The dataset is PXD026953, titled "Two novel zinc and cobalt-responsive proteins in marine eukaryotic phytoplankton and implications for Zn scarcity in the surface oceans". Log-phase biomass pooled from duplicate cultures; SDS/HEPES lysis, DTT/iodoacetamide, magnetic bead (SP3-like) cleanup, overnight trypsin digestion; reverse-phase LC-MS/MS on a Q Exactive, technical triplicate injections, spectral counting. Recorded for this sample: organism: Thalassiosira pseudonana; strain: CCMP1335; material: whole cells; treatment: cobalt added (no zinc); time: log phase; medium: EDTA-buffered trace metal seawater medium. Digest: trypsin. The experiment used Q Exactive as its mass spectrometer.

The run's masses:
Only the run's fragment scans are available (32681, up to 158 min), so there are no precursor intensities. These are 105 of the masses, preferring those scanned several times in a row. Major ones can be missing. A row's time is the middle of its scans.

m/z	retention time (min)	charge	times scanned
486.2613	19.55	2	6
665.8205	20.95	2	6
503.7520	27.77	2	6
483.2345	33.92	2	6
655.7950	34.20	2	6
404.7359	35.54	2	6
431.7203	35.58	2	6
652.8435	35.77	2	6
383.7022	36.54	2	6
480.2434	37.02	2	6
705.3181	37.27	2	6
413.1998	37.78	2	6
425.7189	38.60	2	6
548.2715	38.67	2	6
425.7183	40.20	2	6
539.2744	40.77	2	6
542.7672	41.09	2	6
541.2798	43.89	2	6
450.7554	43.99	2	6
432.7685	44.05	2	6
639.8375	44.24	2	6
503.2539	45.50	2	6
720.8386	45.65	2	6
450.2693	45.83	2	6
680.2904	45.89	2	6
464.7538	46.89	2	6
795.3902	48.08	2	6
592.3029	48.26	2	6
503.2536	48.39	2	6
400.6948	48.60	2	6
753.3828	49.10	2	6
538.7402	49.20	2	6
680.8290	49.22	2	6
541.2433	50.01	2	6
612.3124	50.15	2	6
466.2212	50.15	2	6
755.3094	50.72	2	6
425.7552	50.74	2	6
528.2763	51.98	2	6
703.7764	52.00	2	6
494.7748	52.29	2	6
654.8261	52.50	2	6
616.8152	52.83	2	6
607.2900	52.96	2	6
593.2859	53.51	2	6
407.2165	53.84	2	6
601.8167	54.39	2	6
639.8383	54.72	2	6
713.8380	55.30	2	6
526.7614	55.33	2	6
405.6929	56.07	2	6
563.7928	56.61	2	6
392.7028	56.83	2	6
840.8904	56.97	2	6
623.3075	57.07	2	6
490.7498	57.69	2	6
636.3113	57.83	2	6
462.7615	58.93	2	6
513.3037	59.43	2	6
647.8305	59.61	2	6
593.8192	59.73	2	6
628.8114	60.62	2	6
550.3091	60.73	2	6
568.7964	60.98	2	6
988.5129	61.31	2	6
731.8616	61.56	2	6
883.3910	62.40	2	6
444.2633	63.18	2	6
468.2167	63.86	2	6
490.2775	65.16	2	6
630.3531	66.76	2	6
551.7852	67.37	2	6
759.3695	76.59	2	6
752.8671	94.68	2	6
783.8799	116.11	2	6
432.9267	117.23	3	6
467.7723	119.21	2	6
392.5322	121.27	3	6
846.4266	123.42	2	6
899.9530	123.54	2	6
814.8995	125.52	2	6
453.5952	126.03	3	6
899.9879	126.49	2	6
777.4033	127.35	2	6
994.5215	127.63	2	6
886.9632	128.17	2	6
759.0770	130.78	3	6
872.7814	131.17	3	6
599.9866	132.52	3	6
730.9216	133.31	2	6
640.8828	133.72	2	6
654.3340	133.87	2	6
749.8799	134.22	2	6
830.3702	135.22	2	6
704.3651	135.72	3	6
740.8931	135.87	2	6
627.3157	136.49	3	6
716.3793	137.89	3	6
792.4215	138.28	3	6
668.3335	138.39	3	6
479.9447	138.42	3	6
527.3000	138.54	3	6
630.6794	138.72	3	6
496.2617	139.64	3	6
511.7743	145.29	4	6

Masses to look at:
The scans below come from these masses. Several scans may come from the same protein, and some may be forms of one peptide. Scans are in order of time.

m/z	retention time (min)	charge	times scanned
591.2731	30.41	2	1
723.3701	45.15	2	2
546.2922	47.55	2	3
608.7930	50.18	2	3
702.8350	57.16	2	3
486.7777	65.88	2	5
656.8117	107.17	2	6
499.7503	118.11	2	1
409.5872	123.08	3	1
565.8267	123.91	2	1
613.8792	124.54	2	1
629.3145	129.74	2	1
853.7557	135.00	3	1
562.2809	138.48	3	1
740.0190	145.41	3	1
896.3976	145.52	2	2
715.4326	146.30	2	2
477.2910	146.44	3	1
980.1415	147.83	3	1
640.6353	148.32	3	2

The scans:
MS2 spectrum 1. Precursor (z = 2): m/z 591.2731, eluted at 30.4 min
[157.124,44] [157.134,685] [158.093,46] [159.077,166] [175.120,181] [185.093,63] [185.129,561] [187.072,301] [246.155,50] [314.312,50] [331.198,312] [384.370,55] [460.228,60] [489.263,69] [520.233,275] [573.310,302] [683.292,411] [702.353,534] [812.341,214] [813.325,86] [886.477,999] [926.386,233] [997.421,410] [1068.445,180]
Best candidate: LAANEYNC(+57.02)AR
Probability: 99%
From: Uncharacterized protein (THAPSDRAFT_22734, B8C2W5, Thalassiosira pseudonana)
Ion assignments:
- 175.120: y1
- 246.155: y2
- 520.233: y4
- 683.292: y5
- 812.341: y6
- 926.386: y7
- 997.421: y8
- 1068.445: y9
- 185.129: b2
- 158.093: y1-NH3
- 157.134: a2

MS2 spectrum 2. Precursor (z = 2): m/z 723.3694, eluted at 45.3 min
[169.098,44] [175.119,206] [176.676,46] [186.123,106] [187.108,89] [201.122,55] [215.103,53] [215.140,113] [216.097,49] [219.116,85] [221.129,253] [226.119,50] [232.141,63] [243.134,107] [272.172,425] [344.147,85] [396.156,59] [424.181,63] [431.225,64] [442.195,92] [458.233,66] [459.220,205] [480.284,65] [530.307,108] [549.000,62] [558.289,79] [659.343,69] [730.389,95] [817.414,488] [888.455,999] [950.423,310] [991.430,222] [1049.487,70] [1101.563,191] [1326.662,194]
Best candidate: VSGTNVASAEGANLR
Probability: 99%
From: Glutamine--fructose-6-phosphate aminotransferase [isomerizing] (THAPSDRAFT_39696, B8BVN5, Thalassiosira pseudonana)
Ion assignments:
- 175.119: y1
- 530.307: y5
- 659.343: y6
- 730.389: y7
- 817.414: y8
- 888.455: y9
- 1101.563: y11
- 187.108: b2
- 459.220: b5
- 558.289: b6
- 169.098: b2-H2O
- 226.119: b3-H2O
- 442.195: b5-NH3
- 431.225: a5
- 216.097: int TN

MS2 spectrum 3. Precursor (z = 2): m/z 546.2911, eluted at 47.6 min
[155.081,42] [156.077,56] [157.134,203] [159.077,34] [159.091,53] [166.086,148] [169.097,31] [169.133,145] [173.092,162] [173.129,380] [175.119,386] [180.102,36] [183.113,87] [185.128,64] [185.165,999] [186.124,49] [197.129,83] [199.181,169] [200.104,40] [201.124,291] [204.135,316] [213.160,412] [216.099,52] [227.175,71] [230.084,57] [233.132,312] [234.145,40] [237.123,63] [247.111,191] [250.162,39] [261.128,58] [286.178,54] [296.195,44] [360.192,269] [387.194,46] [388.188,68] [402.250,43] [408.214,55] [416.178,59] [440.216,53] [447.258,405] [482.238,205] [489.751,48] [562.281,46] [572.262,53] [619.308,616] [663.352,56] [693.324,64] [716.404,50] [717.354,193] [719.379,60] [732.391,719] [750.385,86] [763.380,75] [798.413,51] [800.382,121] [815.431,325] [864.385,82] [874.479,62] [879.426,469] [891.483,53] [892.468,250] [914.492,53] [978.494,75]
Best candidate: IVM(+15.99)LGDSGVGK
Probability: 99%
From: Uncharacterized protein (THAPSDRAFT_33578, B8C184, Thalassiosira pseudonana)
Ion assignments:
- 204.135: y2
- 447.258: y5
- 562.281: y6
- 619.308: y7
- 732.391: y8
- 879.426: y9
- 440.216: y9^2
- 978.494: y10
- 489.751: y10^2
- 213.160: b2
- 360.192: b3
- 186.124: y2-H2O
- 286.178: y3-NH3
- 815.431: y9-CH4SO
- 408.214: y9-CH4SO^2
- 914.492: y10-CH4SO
- 296.195: b3-CH4SO
- 185.165: a2
- 233.132: int M(+15.99)L-CO
- 247.111: int VM(+15.99)
- 261.128: int M(+15.99)L

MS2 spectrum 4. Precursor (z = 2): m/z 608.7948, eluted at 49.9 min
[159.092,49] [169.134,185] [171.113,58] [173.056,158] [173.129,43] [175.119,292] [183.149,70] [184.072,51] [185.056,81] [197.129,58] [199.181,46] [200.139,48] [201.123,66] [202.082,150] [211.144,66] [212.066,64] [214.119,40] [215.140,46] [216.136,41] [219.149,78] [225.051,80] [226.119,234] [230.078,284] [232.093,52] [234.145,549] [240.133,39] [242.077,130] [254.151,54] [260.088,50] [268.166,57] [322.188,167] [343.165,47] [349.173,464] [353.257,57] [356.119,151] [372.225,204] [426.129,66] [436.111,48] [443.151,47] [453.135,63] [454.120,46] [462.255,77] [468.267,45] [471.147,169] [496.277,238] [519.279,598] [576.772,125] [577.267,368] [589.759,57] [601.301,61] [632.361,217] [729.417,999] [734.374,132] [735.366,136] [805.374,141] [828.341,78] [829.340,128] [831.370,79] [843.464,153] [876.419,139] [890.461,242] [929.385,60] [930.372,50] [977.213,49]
Best candidate: DGSNNPLGIDSK
Probability: 99%
From: Cytochrome b (cob, A0A8F0WFR6, Thalassiosira pseudonana)
Ion assignments:
- 234.145: y2
- 349.173: y3
- 462.255: y4
- 519.279: y5
- 632.361: y6
- 729.417: y7
- 843.464: y8
- 173.056: b2
- 260.088: b3
- 216.136: y2-H2O
- 242.077: b3-H2O
- 356.119: b4-H2O
- 471.147: b5-NH3
- 232.093: a3
- 171.113: int LG
- 183.149: int PL-CO
- 184.072: int SN-H2O
- 202.082: int SN
- 211.144: int PL
- 268.166: int PLG
- 496.277: int PLGID

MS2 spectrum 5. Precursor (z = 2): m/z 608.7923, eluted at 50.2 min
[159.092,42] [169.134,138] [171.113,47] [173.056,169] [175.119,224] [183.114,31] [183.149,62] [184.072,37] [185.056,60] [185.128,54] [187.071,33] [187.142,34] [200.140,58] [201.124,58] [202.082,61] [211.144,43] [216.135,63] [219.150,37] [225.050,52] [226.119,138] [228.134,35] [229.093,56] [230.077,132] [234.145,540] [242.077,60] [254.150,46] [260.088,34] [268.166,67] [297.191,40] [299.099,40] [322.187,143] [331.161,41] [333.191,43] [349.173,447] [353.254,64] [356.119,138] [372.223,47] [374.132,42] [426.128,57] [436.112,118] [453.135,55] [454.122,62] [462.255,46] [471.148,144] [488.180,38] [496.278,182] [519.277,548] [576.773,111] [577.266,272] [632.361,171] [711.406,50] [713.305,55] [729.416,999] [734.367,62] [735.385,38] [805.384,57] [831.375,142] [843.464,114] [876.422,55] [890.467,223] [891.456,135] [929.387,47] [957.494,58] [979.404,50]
Same precursor as scan 4 and at about the same time. Recurring here: that scan's b3, y2, y3, y4, y5, y6, y7 and y8.
Best candidate: DGSNNPLGIDSK
Probability: 99%
From: Cytochrome b (cob, A0A8F0WFR6, Thalassiosira pseudonana)
Ion assignments:
- 234.145: y2
- 349.173: y3
- 462.255: y4
- 519.277: y5
- 632.361: y6
- 729.416: y7
- 843.464: y8
- 957.494: y9
- 173.056: b2
- 260.088: b3
- 374.132: b4
- 488.180: b5
- 216.135: y2-H2O
- 331.161: y3-H2O
- 711.406: y7-H2O
- 242.077: b3-H2O
- 356.119: b4-H2O
- 471.148: b5-NH3
- 171.113: int LG
- 183.149: int PL-CO
- 184.072: int SN-H2O
- 202.082: int SN
- 211.144: int PL
- 229.093: int NN
- 268.166: int PLG
- 496.278: int PLGID

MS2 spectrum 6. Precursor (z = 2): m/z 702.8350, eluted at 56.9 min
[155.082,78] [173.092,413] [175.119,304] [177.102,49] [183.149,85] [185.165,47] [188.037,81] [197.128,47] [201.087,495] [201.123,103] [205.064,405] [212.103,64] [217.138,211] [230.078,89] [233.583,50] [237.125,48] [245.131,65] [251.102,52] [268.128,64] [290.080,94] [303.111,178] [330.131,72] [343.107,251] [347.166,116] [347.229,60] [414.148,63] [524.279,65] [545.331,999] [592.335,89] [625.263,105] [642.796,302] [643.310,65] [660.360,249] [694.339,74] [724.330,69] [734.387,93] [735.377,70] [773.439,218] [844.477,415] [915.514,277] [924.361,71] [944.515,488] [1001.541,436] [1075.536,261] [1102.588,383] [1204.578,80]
Best candidate: AEEC(+57.02)AALDPTSIK
Probability: 99%
From: Sulfolipid biosynthesis protein (SQDB1, B8C7K5, Thalassiosira pseudonana)
Ion assignments:
- 347.229: y3
- 545.331: y5
- 660.360: y6
- 773.439: y7
- 844.477: y8
- 915.514: y9
- 1075.536: y10
- 1204.578: y11
- 201.087: b2
- 330.131: b3
- 173.092: a2
- 201.123: int SI
- 290.080: int EC(+57.02)
- 303.111: int C(+57.02)AA

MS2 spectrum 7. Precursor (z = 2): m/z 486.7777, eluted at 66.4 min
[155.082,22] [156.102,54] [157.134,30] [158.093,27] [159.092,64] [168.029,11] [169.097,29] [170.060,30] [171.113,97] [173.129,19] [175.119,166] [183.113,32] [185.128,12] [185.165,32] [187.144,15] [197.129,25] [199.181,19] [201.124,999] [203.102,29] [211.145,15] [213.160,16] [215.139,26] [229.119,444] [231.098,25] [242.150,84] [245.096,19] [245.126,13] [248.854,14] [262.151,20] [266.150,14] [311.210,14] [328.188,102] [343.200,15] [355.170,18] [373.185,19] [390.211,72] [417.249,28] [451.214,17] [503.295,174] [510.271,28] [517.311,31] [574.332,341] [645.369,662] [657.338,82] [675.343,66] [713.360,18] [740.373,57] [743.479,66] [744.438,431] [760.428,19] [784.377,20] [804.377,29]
Best candidate: DIVAALQSR
Probability: 99%
From: Uncharacterized protein (THAPSDRAFT_25840, B8CG97, Thalassiosira pseudonana)
Ion assignments:
- 175.119: y1
- 262.151: y2
- 390.211: y3
- 503.295: y4
- 574.332: y5
- 645.369: y6
- 744.438: y7
- 229.119: b2
- 328.188: b3
- 158.093: y1-NH3
- 245.126: y2-NH3
- 373.185: y3-NH3
- 201.124: a2
- 157.134: int AL-CO
- 171.113: int VA
- 185.128: int AL
- 185.165: int IV-CO
- 213.160: int IV
- 242.150: int LQ

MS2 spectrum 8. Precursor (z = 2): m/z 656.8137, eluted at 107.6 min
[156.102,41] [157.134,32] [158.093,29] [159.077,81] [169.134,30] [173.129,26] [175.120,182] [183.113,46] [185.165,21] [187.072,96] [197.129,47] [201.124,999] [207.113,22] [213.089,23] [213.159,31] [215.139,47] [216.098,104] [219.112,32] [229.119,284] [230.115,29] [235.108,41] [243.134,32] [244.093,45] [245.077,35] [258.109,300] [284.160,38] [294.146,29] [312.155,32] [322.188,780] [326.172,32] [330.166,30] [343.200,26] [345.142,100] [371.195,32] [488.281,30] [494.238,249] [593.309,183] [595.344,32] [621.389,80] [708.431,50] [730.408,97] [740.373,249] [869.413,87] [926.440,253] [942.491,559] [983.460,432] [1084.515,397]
Best candidate: DITGGEFVGDFR
Probability: 99%
From: Uncharacterized protein (THAPSDRAFT_270233, B8CFG4, Thalassiosira pseudonana)
Ion assignments:
- 175.120: y1
- 322.188: y2
- 494.238: y4
- 593.309: y5
- 740.373: y6
- 869.413: y7
- 926.440: y8
- 983.460: y9
- 1084.515: y10
- 229.119: b2
- 330.166: b3
- 158.093: y1-NH3
- 312.155: b3-H2O
- 201.124: a2
- 159.077: int TG
- 187.072: int GE
- 197.129: int IT-H2O
- 215.139: int IT
- 216.098: int TGG
- 244.093: int GGE
- 345.142: int TGGE

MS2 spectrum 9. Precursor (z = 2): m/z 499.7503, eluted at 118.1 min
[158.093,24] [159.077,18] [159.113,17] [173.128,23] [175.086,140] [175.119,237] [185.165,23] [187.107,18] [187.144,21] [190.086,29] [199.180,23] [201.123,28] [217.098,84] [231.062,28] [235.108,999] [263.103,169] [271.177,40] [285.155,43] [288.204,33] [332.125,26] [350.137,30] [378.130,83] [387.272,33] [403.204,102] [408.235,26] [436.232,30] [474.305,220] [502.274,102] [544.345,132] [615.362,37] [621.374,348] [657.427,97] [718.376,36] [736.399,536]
Best candidate: DFDFSVIR
Probability: 99%
From: Secreted protein (THAPSDRAFT_2343, B8BU34, Thalassiosira pseudonana)
Ion assignments:
- 175.119: y1
- 288.204: y2
- 387.272: y3
- 474.305: y4
- 621.374: y5
- 736.399: y6
- 263.103: b2
- 378.130: b3
- 158.093: y1-NH3
- 271.177: y2-NH3
- 235.108: a2
- 350.137: a3
- 159.113: int SV-CO
- 187.107: int SV

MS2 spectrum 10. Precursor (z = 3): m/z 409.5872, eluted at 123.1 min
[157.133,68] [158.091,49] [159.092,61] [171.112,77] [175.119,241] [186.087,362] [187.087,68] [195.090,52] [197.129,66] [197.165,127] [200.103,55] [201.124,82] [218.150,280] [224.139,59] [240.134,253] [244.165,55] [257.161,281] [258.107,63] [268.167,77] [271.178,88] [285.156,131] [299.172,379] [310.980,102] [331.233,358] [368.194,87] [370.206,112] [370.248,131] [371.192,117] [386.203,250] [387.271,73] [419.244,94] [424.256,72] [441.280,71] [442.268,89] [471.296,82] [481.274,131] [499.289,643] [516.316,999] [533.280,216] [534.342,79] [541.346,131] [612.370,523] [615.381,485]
Best candidate: KQELLVGQLAK
Probability: 70%
Also possible: KQELLVGQIAK (confidence 30%)
From: Chaperone protein dnaK (dnaK, A0T0X1, Thalassiosira pseudonana)
Ion assignments (first sequence):
- 218.150: y2
- 331.233: y3
- 516.316: y5
- 615.381: y6
- 257.161: b2
- 386.203: b3
- 499.289: b4
- 612.370: b5
- 201.124: y2-NH3
- 441.280: y4-H2O
- 442.268: y4-NH3
- 240.134: b2-NH3
- 368.194: b3-H2O
- 481.274: b4-H2O
- 471.296: a4
- 158.091: int GQ-CO
- 186.087: int GQ
- 258.107: int QE
- 285.156: int VGQ
- 299.172: int GQL
- 370.206: int GQLA
- 371.192: int QEL

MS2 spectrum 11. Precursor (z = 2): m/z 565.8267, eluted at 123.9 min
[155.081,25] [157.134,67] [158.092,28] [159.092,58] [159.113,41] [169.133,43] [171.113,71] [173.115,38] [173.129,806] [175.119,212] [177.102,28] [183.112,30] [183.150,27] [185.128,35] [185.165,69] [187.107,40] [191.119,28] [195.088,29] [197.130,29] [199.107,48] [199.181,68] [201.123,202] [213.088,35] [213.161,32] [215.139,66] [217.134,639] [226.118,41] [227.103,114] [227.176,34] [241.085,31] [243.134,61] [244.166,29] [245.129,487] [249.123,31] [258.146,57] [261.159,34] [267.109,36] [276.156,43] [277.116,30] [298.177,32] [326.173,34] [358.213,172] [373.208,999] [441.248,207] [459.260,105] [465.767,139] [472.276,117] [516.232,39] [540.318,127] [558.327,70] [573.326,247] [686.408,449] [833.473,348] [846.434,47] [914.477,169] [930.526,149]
Best candidate: SIPFLTVPEK
Probability: 99%
From: Fucoxanthin chl a/c light-harvesting protein (Lhcr3, B8C2K6, Thalassiosira pseudonana)
Ion assignments:
- 276.156: y2
- 373.208: y3
- 472.276: y4
- 573.326: y5
- 686.408: y6
- 833.473: y7
- 930.526: y8
- 465.767: y8^2
- 201.123: b2
- 298.177: b3
- 558.327: b5
- 258.146: y2-H2O
- 183.112: b2-H2O
- 540.318: b5-H2O
- 173.129: a2
- 169.133: int VP-CO
- 197.130: int VP
- 199.107: int PE-CO
- 215.139: int LT
- 217.134: int PF-CO
- 227.103: int PE
- 245.129: int PF
- 261.159: int FL
- 326.173: int VPE
- 358.213: int IPF
- 459.260: int PFLT

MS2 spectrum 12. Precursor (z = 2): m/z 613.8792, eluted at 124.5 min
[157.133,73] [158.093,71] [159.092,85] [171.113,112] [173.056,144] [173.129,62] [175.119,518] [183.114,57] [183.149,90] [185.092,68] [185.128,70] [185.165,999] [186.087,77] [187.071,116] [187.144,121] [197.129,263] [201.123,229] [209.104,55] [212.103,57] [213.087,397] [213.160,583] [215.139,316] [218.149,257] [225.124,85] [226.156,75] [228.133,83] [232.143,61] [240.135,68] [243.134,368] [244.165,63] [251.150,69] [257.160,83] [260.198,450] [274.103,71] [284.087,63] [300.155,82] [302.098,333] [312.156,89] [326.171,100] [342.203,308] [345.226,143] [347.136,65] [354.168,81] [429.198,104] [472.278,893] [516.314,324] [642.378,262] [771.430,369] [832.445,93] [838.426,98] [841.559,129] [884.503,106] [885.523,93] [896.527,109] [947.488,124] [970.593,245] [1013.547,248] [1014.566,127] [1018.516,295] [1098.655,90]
Best candidate: KQELLVGQLAK
Probability: 60%
Also possible: KQELLVGQIAK (confidence 25%)
From: Chaperone protein dnaK (dnaK, A0T0X1, Thalassiosira pseudonana)
Ion assignments (first sequence):
- 218.149: y2
- 516.314: y5
- 841.559: y8
- 970.593: y9
- 1098.655: y10
- 257.160: b2
- 896.527: b8
- 201.123: y2-NH3
- 240.135: b2-NH3

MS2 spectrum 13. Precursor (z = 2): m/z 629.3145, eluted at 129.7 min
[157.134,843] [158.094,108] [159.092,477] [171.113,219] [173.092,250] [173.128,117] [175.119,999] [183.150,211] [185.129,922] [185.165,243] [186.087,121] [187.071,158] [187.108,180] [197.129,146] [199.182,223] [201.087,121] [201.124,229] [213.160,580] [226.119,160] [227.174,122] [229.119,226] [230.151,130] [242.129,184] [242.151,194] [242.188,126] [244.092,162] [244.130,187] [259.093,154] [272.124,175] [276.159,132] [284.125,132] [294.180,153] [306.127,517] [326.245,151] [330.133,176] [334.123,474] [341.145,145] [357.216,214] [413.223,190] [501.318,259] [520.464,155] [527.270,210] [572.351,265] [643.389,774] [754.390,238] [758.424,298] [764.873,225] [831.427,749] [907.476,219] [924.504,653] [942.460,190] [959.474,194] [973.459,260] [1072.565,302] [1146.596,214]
Best candidate: M(+15.99)WGLNINHTR
Probability: 98%
From: Uncharacterized protein (THAPSDRAFT_4820, B8C0D9, Thalassiosira pseudonana)
Ion assignments:
- 175.119: y1
- 413.223: y3
- 527.270: y4
- 754.390: y6
- 924.504: y8
- 334.123: b2
- 158.094: y1-NH3
- 907.476: y8-NH3
- 306.127: a2
- 159.092: immonium W

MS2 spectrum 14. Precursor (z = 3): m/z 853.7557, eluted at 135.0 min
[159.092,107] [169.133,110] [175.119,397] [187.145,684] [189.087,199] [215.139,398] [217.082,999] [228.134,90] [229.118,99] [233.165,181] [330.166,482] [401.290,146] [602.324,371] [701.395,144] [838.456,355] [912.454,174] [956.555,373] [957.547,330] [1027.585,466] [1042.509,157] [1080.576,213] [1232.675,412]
Best candidate: SELFSTAADNQTNVEIHVLQGER with an M+1 precursor
Probability: 60%
Also possible: SELFSTAADN(+0.98)QTNVEIHVLQGER (confidence 15%); SELFSTAADNQTN(+0.98)VEIHVLQGER (confidence 10%)
From: Chaperone protein dnaK (dnaK, A0T0X1, Thalassiosira pseudonana)
Ion assignments (first sequence):
- 175.119: y1
- 602.324: y5
- 701.395: y6
- 838.456: y7
- 1080.576: y9
- 217.082: b2
- 330.166: b3
- 189.087: a2
- 229.118: int VE

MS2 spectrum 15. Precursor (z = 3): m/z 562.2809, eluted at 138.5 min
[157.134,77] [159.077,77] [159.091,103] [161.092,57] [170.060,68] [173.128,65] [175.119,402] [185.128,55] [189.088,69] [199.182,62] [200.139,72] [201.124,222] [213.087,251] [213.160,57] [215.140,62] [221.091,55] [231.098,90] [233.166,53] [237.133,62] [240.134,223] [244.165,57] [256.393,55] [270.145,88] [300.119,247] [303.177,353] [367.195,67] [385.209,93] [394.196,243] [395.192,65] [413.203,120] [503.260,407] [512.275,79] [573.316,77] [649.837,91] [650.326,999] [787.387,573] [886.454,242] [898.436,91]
Best candidate: EEKPDSIVHFAEQR
Probability: 99%
From: Sulfolipid biosynthesis protein (SQDB1, B8C7K5, Thalassiosira pseudonana)
Ion assignments:
- 175.119: y1
- 303.177: y2
- 503.260: y4
- 650.326: y5
- 787.387: y6
- 394.196: y6^2
- 886.454: y7
- 649.837: y11^2
- 231.098: a2
- 173.128: int SI-CO
- 201.124: int SI
- 213.087: int PD
- 213.160: int IV
- 237.133: int VH
- 300.119: int PDS
- 413.203: int PDSI
- 512.275: int PDSIV

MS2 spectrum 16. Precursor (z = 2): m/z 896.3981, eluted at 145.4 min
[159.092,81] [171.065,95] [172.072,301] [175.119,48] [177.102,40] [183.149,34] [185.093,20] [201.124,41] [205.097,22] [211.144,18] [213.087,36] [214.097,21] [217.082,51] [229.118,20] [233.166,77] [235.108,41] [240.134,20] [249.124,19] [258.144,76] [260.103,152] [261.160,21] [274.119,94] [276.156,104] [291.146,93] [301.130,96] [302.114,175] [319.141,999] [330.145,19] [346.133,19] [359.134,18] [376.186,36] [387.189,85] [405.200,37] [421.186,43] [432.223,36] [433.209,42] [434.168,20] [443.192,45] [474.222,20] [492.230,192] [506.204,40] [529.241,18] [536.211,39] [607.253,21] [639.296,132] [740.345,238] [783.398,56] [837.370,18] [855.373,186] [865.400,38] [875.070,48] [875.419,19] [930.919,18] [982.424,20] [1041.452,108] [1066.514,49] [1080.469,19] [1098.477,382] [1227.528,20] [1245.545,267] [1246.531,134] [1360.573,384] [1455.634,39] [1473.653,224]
Best candidate: NGFIDFGWDTFSEEK
Probability: 99%
From: Uncharacterized protein (THAPSDRAFT_270233, B8CFG4, Thalassiosira pseudonana)
Ion assignments:
- 276.156: y2
- 405.200: y3
- 492.230: y4
- 639.296: y5
- 740.345: y6
- 855.373: y7
- 1041.452: y8
- 1098.477: y9
- 1245.545: y10
- 1360.573: y11
- 1473.653: y12
- 172.072: b2
- 319.141: b3
- 432.223: b4
- 258.144: y2-H2O
- 387.189: y3-H2O
- 474.222: y4-H2O
- 837.370: y7-H2O
- 1080.469: y9-H2O
- 1227.528: y10-H2O
- 1455.634: y12-H2O
- 301.130: b3-H2O
- 302.114: b3-NH3
- 529.241: b5-H2O
- 291.146: a3
- 177.102: int GF-CO
- 201.124: int ID-CO
- 205.097: int GF
- 217.082: int DT
- 229.118: int ID
- 233.166: int FI-CO
- 235.108: int FS
- 249.124: int TF
- 261.160: int FI
- 359.134: int GWD
- 376.186: int FID
- 433.209: int GFID
- 506.204: int DFGW
- 159.092: immonium W

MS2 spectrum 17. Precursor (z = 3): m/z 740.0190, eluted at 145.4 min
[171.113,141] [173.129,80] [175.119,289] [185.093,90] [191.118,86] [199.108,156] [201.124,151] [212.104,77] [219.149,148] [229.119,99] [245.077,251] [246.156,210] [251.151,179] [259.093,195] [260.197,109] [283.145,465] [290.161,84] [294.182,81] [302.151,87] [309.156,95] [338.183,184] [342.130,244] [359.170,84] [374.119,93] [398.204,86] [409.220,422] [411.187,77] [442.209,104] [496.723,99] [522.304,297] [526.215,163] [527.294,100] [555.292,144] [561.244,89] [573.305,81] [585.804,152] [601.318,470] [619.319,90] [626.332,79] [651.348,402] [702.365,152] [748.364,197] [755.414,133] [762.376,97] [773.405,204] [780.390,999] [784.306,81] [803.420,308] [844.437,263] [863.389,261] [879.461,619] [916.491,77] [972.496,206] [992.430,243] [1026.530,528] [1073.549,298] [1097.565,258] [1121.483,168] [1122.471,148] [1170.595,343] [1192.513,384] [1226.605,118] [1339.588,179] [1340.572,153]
Best candidate: HLSPPSEDEEAFVEELYAR
Probability: 99%
From: Uncharacterized protein (THAPSDRAFT_4820, B8C0D9, Thalassiosira pseudonana)
Ion assignments:
- 175.119: y1
- 246.156: y2
- 409.220: y3
- 522.304: y4
- 651.348: y5
- 780.390: y6
- 879.461: y7
- 1026.530: y8
- 1097.565: y9
- 1226.605: y10
- 251.151: b2
- 338.183: b3
- 619.319: b6
- 748.364: b7
- 863.389: b8
- 992.430: b9
- 496.723: b9^2
- 1121.483: b10
- 561.244: b10^2
- 1192.513: b11
- 1339.588: b12
- 762.376: y6-H2O
- 173.129: int LS-CO
- 185.093: int SP
- 201.124: int LS
- 229.119: int VE
- 245.077: int ED
- 259.093: int EE
- 374.119: int EDE
- 411.187: int PPSE
- 526.215: int PPSED
Likely co-fragmented peptide: YFPTQAFNFAFK/2 at m/z 740.87, with y2 294.182, y5 626.332, y7 844.437, y8 972.496, y9 1073.549, y10 1170.595

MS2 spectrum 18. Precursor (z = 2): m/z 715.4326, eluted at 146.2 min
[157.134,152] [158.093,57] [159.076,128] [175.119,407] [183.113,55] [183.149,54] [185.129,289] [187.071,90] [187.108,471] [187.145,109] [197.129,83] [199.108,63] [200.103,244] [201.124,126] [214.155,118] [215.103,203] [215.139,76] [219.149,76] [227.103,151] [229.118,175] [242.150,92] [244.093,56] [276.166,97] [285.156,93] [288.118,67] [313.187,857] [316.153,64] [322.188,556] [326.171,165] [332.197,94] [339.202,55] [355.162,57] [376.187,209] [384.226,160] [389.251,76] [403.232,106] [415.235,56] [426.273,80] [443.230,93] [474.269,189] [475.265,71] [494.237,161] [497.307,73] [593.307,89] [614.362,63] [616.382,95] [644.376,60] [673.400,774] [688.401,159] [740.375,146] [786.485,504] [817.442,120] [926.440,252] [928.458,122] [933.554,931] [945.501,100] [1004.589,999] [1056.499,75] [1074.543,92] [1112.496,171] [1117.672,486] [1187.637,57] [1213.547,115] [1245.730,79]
Best candidate: IAQLAFLGNIITR
Probability: 99%
From: Uncharacterized protein (THAPSDRAFT_270233, B8CFG4, Thalassiosira pseudonana)
Ion assignments:
- 175.119: y1
- 276.166: y2
- 389.251: y3
- 616.382: y5
- 673.400: y6
- 786.485: y7
- 933.554: y8
- 1004.589: y9
- 1117.672: y10
- 1245.730: y11
- 185.129: b2
- 313.187: b3
- 426.273: b4
- 497.307: b5
- 644.376: b6
- 158.093: y1-NH3
- 614.362: y11-H2O^2
- 157.134: a2
- 187.145: int IT-CO
- 197.129: int IT-H2O
- 200.103: int AQ
- 214.155: int QL-CO
- 215.139: int IT
- 242.150: int QL
- 285.156: int LGN
- 332.197: int LAF
- 384.226: int AQLA
Likely co-fragmented peptide: DVTGEGEFVGDFR/2 at m/z 714.32, with b2 215.103, b3 316.153, y2 322.188, y4 494.237, y5 593.307, y6 740.375, y8 926.440, y10 1112.496, y11 1213.547

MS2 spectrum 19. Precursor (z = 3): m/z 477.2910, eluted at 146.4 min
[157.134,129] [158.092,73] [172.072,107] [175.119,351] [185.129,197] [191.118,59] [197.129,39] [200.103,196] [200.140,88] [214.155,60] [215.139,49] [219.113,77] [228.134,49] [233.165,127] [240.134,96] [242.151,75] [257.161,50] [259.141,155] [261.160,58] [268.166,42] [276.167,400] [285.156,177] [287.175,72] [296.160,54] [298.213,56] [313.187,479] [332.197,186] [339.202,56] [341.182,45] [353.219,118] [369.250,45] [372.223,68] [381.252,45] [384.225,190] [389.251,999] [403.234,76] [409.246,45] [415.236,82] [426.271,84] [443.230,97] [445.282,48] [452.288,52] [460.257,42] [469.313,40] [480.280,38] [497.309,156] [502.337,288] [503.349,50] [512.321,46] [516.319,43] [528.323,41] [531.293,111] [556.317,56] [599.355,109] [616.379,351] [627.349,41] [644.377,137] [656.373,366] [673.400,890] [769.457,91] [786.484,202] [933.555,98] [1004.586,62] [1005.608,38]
Same neutral mass as scan 18, at another charge and at about the same time. Shared peaks include that scan's y1, y2, y3, y5, y6, y7, y8 and y9.
Best candidate: IAQLAFLGNIITR
Probability: 99%
From: Uncharacterized protein (THAPSDRAFT_270233, B8CFG4, Thalassiosira pseudonana)
Ion assignments:
- 175.119: y1
- 276.167: y2
- 389.251: y3
- 502.337: y4
- 616.379: y5
- 673.400: y6
- 786.484: y7
- 933.555: y8
- 1004.586: y9
- 185.129: b2
- 313.187: b3
- 426.271: b4
- 497.309: b5
- 644.377: b6
- 158.092: y1-NH3
- 259.141: y2-NH3
- 372.223: y3-NH3
- 599.355: y5-NH3
- 656.373: y6-NH3
- 769.457: y7-NH3
- 296.160: b3-NH3
- 409.246: b4-NH3
- 480.280: b5-NH3
- 627.349: b6-NH3
- 157.134: a2
- 469.313: a5
- 172.072: int GN
- 191.118: int AF-CO
- 197.129: int IT-H2O
- 200.103: int AQ
- 200.140: int NI-CO
- 214.155: int QL-CO
- 215.139: int IT
- 219.113: int AF
- 228.134: int NI
- 233.165: int FL-CO
- 242.151: int QL
- 261.160: int FL
- 285.156: int LGN
- 332.197: int LAF
- 384.225: int AQLA
- 445.282: int LAFL
- 460.257: int QLAF

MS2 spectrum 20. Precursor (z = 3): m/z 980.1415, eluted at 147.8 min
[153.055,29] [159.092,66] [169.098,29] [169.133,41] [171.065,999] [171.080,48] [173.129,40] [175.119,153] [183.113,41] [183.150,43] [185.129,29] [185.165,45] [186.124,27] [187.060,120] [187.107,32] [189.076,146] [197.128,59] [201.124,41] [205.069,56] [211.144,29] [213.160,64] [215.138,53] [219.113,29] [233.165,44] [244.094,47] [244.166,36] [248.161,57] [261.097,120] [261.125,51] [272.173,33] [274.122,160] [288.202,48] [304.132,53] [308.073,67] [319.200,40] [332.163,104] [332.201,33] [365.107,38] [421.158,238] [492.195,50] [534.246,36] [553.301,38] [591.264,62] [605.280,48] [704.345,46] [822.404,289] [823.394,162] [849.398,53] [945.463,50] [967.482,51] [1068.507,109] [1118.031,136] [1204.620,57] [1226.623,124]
Best candidate: IC(+57.02)M(+15.99)LAVVGM(+15.99)VWQEYGPHLPGDAYATK
Probability: 90%
From: Fucoxanthin chl a/c light-harvesting protein (Lhcr3, B8C2K6, Thalassiosira pseudonana)
Ion assignments:
- 248.161: y2
- 319.200: y3
- 553.301: y5
- 822.404: y8
- 1226.623: y12
- 1068.507: y19^2
- 1118.031: y20^2
- 274.122: b2
- 421.158: b3
- 534.246: b4
- 605.280: b5
- 704.345: b6
- 244.094: int GDA
- 304.132: int VGM(+15.99)
- 332.163: int M(+15.99)LA
- 492.195: int C(+57.02)M(+15.99)LA
- 159.092: immonium W

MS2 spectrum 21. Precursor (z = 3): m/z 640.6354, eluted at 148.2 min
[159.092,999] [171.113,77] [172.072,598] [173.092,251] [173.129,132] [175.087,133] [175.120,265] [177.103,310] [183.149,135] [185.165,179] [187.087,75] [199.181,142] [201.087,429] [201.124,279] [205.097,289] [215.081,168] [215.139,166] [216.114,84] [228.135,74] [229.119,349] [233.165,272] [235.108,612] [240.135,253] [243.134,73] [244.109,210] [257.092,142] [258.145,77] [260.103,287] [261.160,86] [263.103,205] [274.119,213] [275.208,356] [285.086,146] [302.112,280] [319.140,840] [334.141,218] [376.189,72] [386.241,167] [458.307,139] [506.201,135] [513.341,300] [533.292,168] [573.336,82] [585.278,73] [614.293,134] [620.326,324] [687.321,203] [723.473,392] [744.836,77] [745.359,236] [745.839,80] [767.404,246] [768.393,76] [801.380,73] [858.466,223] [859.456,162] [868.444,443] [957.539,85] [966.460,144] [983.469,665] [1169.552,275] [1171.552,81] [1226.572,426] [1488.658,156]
Against scan 16, the neutral mass is about 128.10 Da heavier. The peaks in common include that scan's b2 and b3. Moved by the same mass: scan 16's y3 to 533.292 (y4 here), y4 to 620.326 (y5 here), y6 to 868.444 (y7 here), y7 to 983.469 (y8 here), y8 to 1169.552 (y9 here).
Best candidate: NGFIDFGWDTFSEEKK
Probability: 99%
From: Uncharacterized protein (THAPSDRAFT_270233, B8CFG4, Thalassiosira pseudonana)
Ion assignments:
- 275.208: y2
- 533.292: y4
- 620.326: y5
- 868.444: y7
- 983.469: y8
- 1169.552: y9
- 585.278: y9^2
- 1226.572: y10
- 687.321: y11^2
- 1488.658: y12
- 744.836: y12^2
- 801.380: y13^2
- 172.072: b2
- 319.140: b3
- 386.241: y3-H2O
- 258.145: y4-H2O^2
- 302.112: b3-NH3
- 177.103: int GF-CO
- 201.124: int ID-CO
- 205.097: int GF
- 216.114: int GW-CO
- 229.119: int ID
- 233.165: int FI-CO
- 235.108: int FS
- 244.109: int GW
- 261.160: int FI
- 263.103: int DF
- 376.189: int FID
- 506.201: int DFGW
- 159.092: immonium W

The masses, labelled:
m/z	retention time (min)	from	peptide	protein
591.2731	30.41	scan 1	LAANEYNC(+57.02)AR	Uncharacterized protein (B8C2W5)
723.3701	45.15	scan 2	VSGTNVASAEGANLR	Glutamine--fructose-6-phosphate aminotransferase [isomerizing] (B8BVN5)
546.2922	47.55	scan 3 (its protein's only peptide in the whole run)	IVM(+15.99)LGDSGVGK	Uncharacterized protein (B8C184) (rests on one peptide)
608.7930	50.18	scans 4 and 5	DGSNNPLGIDSK	cob
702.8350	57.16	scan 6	AEEC(+57.02)AALDPTSIK	SQDB1
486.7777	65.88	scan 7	DIVAALQSR	Uncharacterized protein (B8CG97)
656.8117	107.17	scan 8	DITGGEFVGDFR	Uncharacterized protein (B8CFG4)
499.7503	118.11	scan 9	DFDFSVIR	Secreted protein (B8BU34)
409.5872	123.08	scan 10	KQELLVGQLAK (I or L uncertain)	dnaK
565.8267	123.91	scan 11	SIPFLTVPEK	Lhcr3
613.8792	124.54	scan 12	KQELLVGQLAK (I or L uncertain)	dnaK
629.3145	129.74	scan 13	M(+15.99)WGLNINHTR	Uncharacterized protein (B8C0D9)
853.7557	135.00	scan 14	SELFSTAADNQTNVEIHVLQGER with an M+1 precursor (uncertain)	dnaK
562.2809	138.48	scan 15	EEKPDSIVHFAEQR	SQDB1
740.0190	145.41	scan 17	HLSPPSEDEEAFVEELYAR	Uncharacterized protein (B8C0D9)
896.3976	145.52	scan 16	NGFIDFGWDTFSEEK	Uncharacterized protein (B8CFG4)
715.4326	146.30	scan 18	IAQLAFLGNIITR	Uncharacterized protein (B8CFG4)
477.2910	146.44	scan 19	IAQLAFLGNIITR	Uncharacterized protein (B8CFG4)
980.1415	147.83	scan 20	IC(+57.02)M(+15.99)LAVVGM(+15.99)VWQEYGPHLPGDAYATK	Lhcr3
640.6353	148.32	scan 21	NGFIDFGWDTFSEEKK	Uncharacterized protein (B8CFG4)

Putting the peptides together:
- Scans 6 and 15: 2 peptides of Sulfolipid biosynthesis protein (SQDB1, B8C7K5, Thalassiosira pseudonana). These scans cover residues 148-161 and 446-458 of its 462 residues.
- Scans 8, 16, 18, 19 and 21: 4 peptides of Uncharacterized protein (THAPSDRAFT_270233, B8CFG4, Thalassiosira pseudonana). These scans cover residues 72-84 and 138-165 of its 202 residues.
- Scans 10, 12 and 14: 2 peptides of Chaperone protein dnaK (dnaK, A0T0X1, Thalassiosira pseudonana). These scans cover residues 45-55 and 418-440 of its 602 residues.
- Scans 11 and 20: 2 peptides of Fucoxanthin chl a/c light-harvesting protein (Lhcr3, B8C2K6, Thalassiosira pseudonana). These scans cover residues 35-44 and 80-105 of its 198 residues.
- Scans 13 and 17: 2 peptides of Uncharacterized protein (THAPSDRAFT_4820, B8C0D9, Thalassiosira pseudonana). These scans cover residues 180-189 and 232-250 of its 408 residues.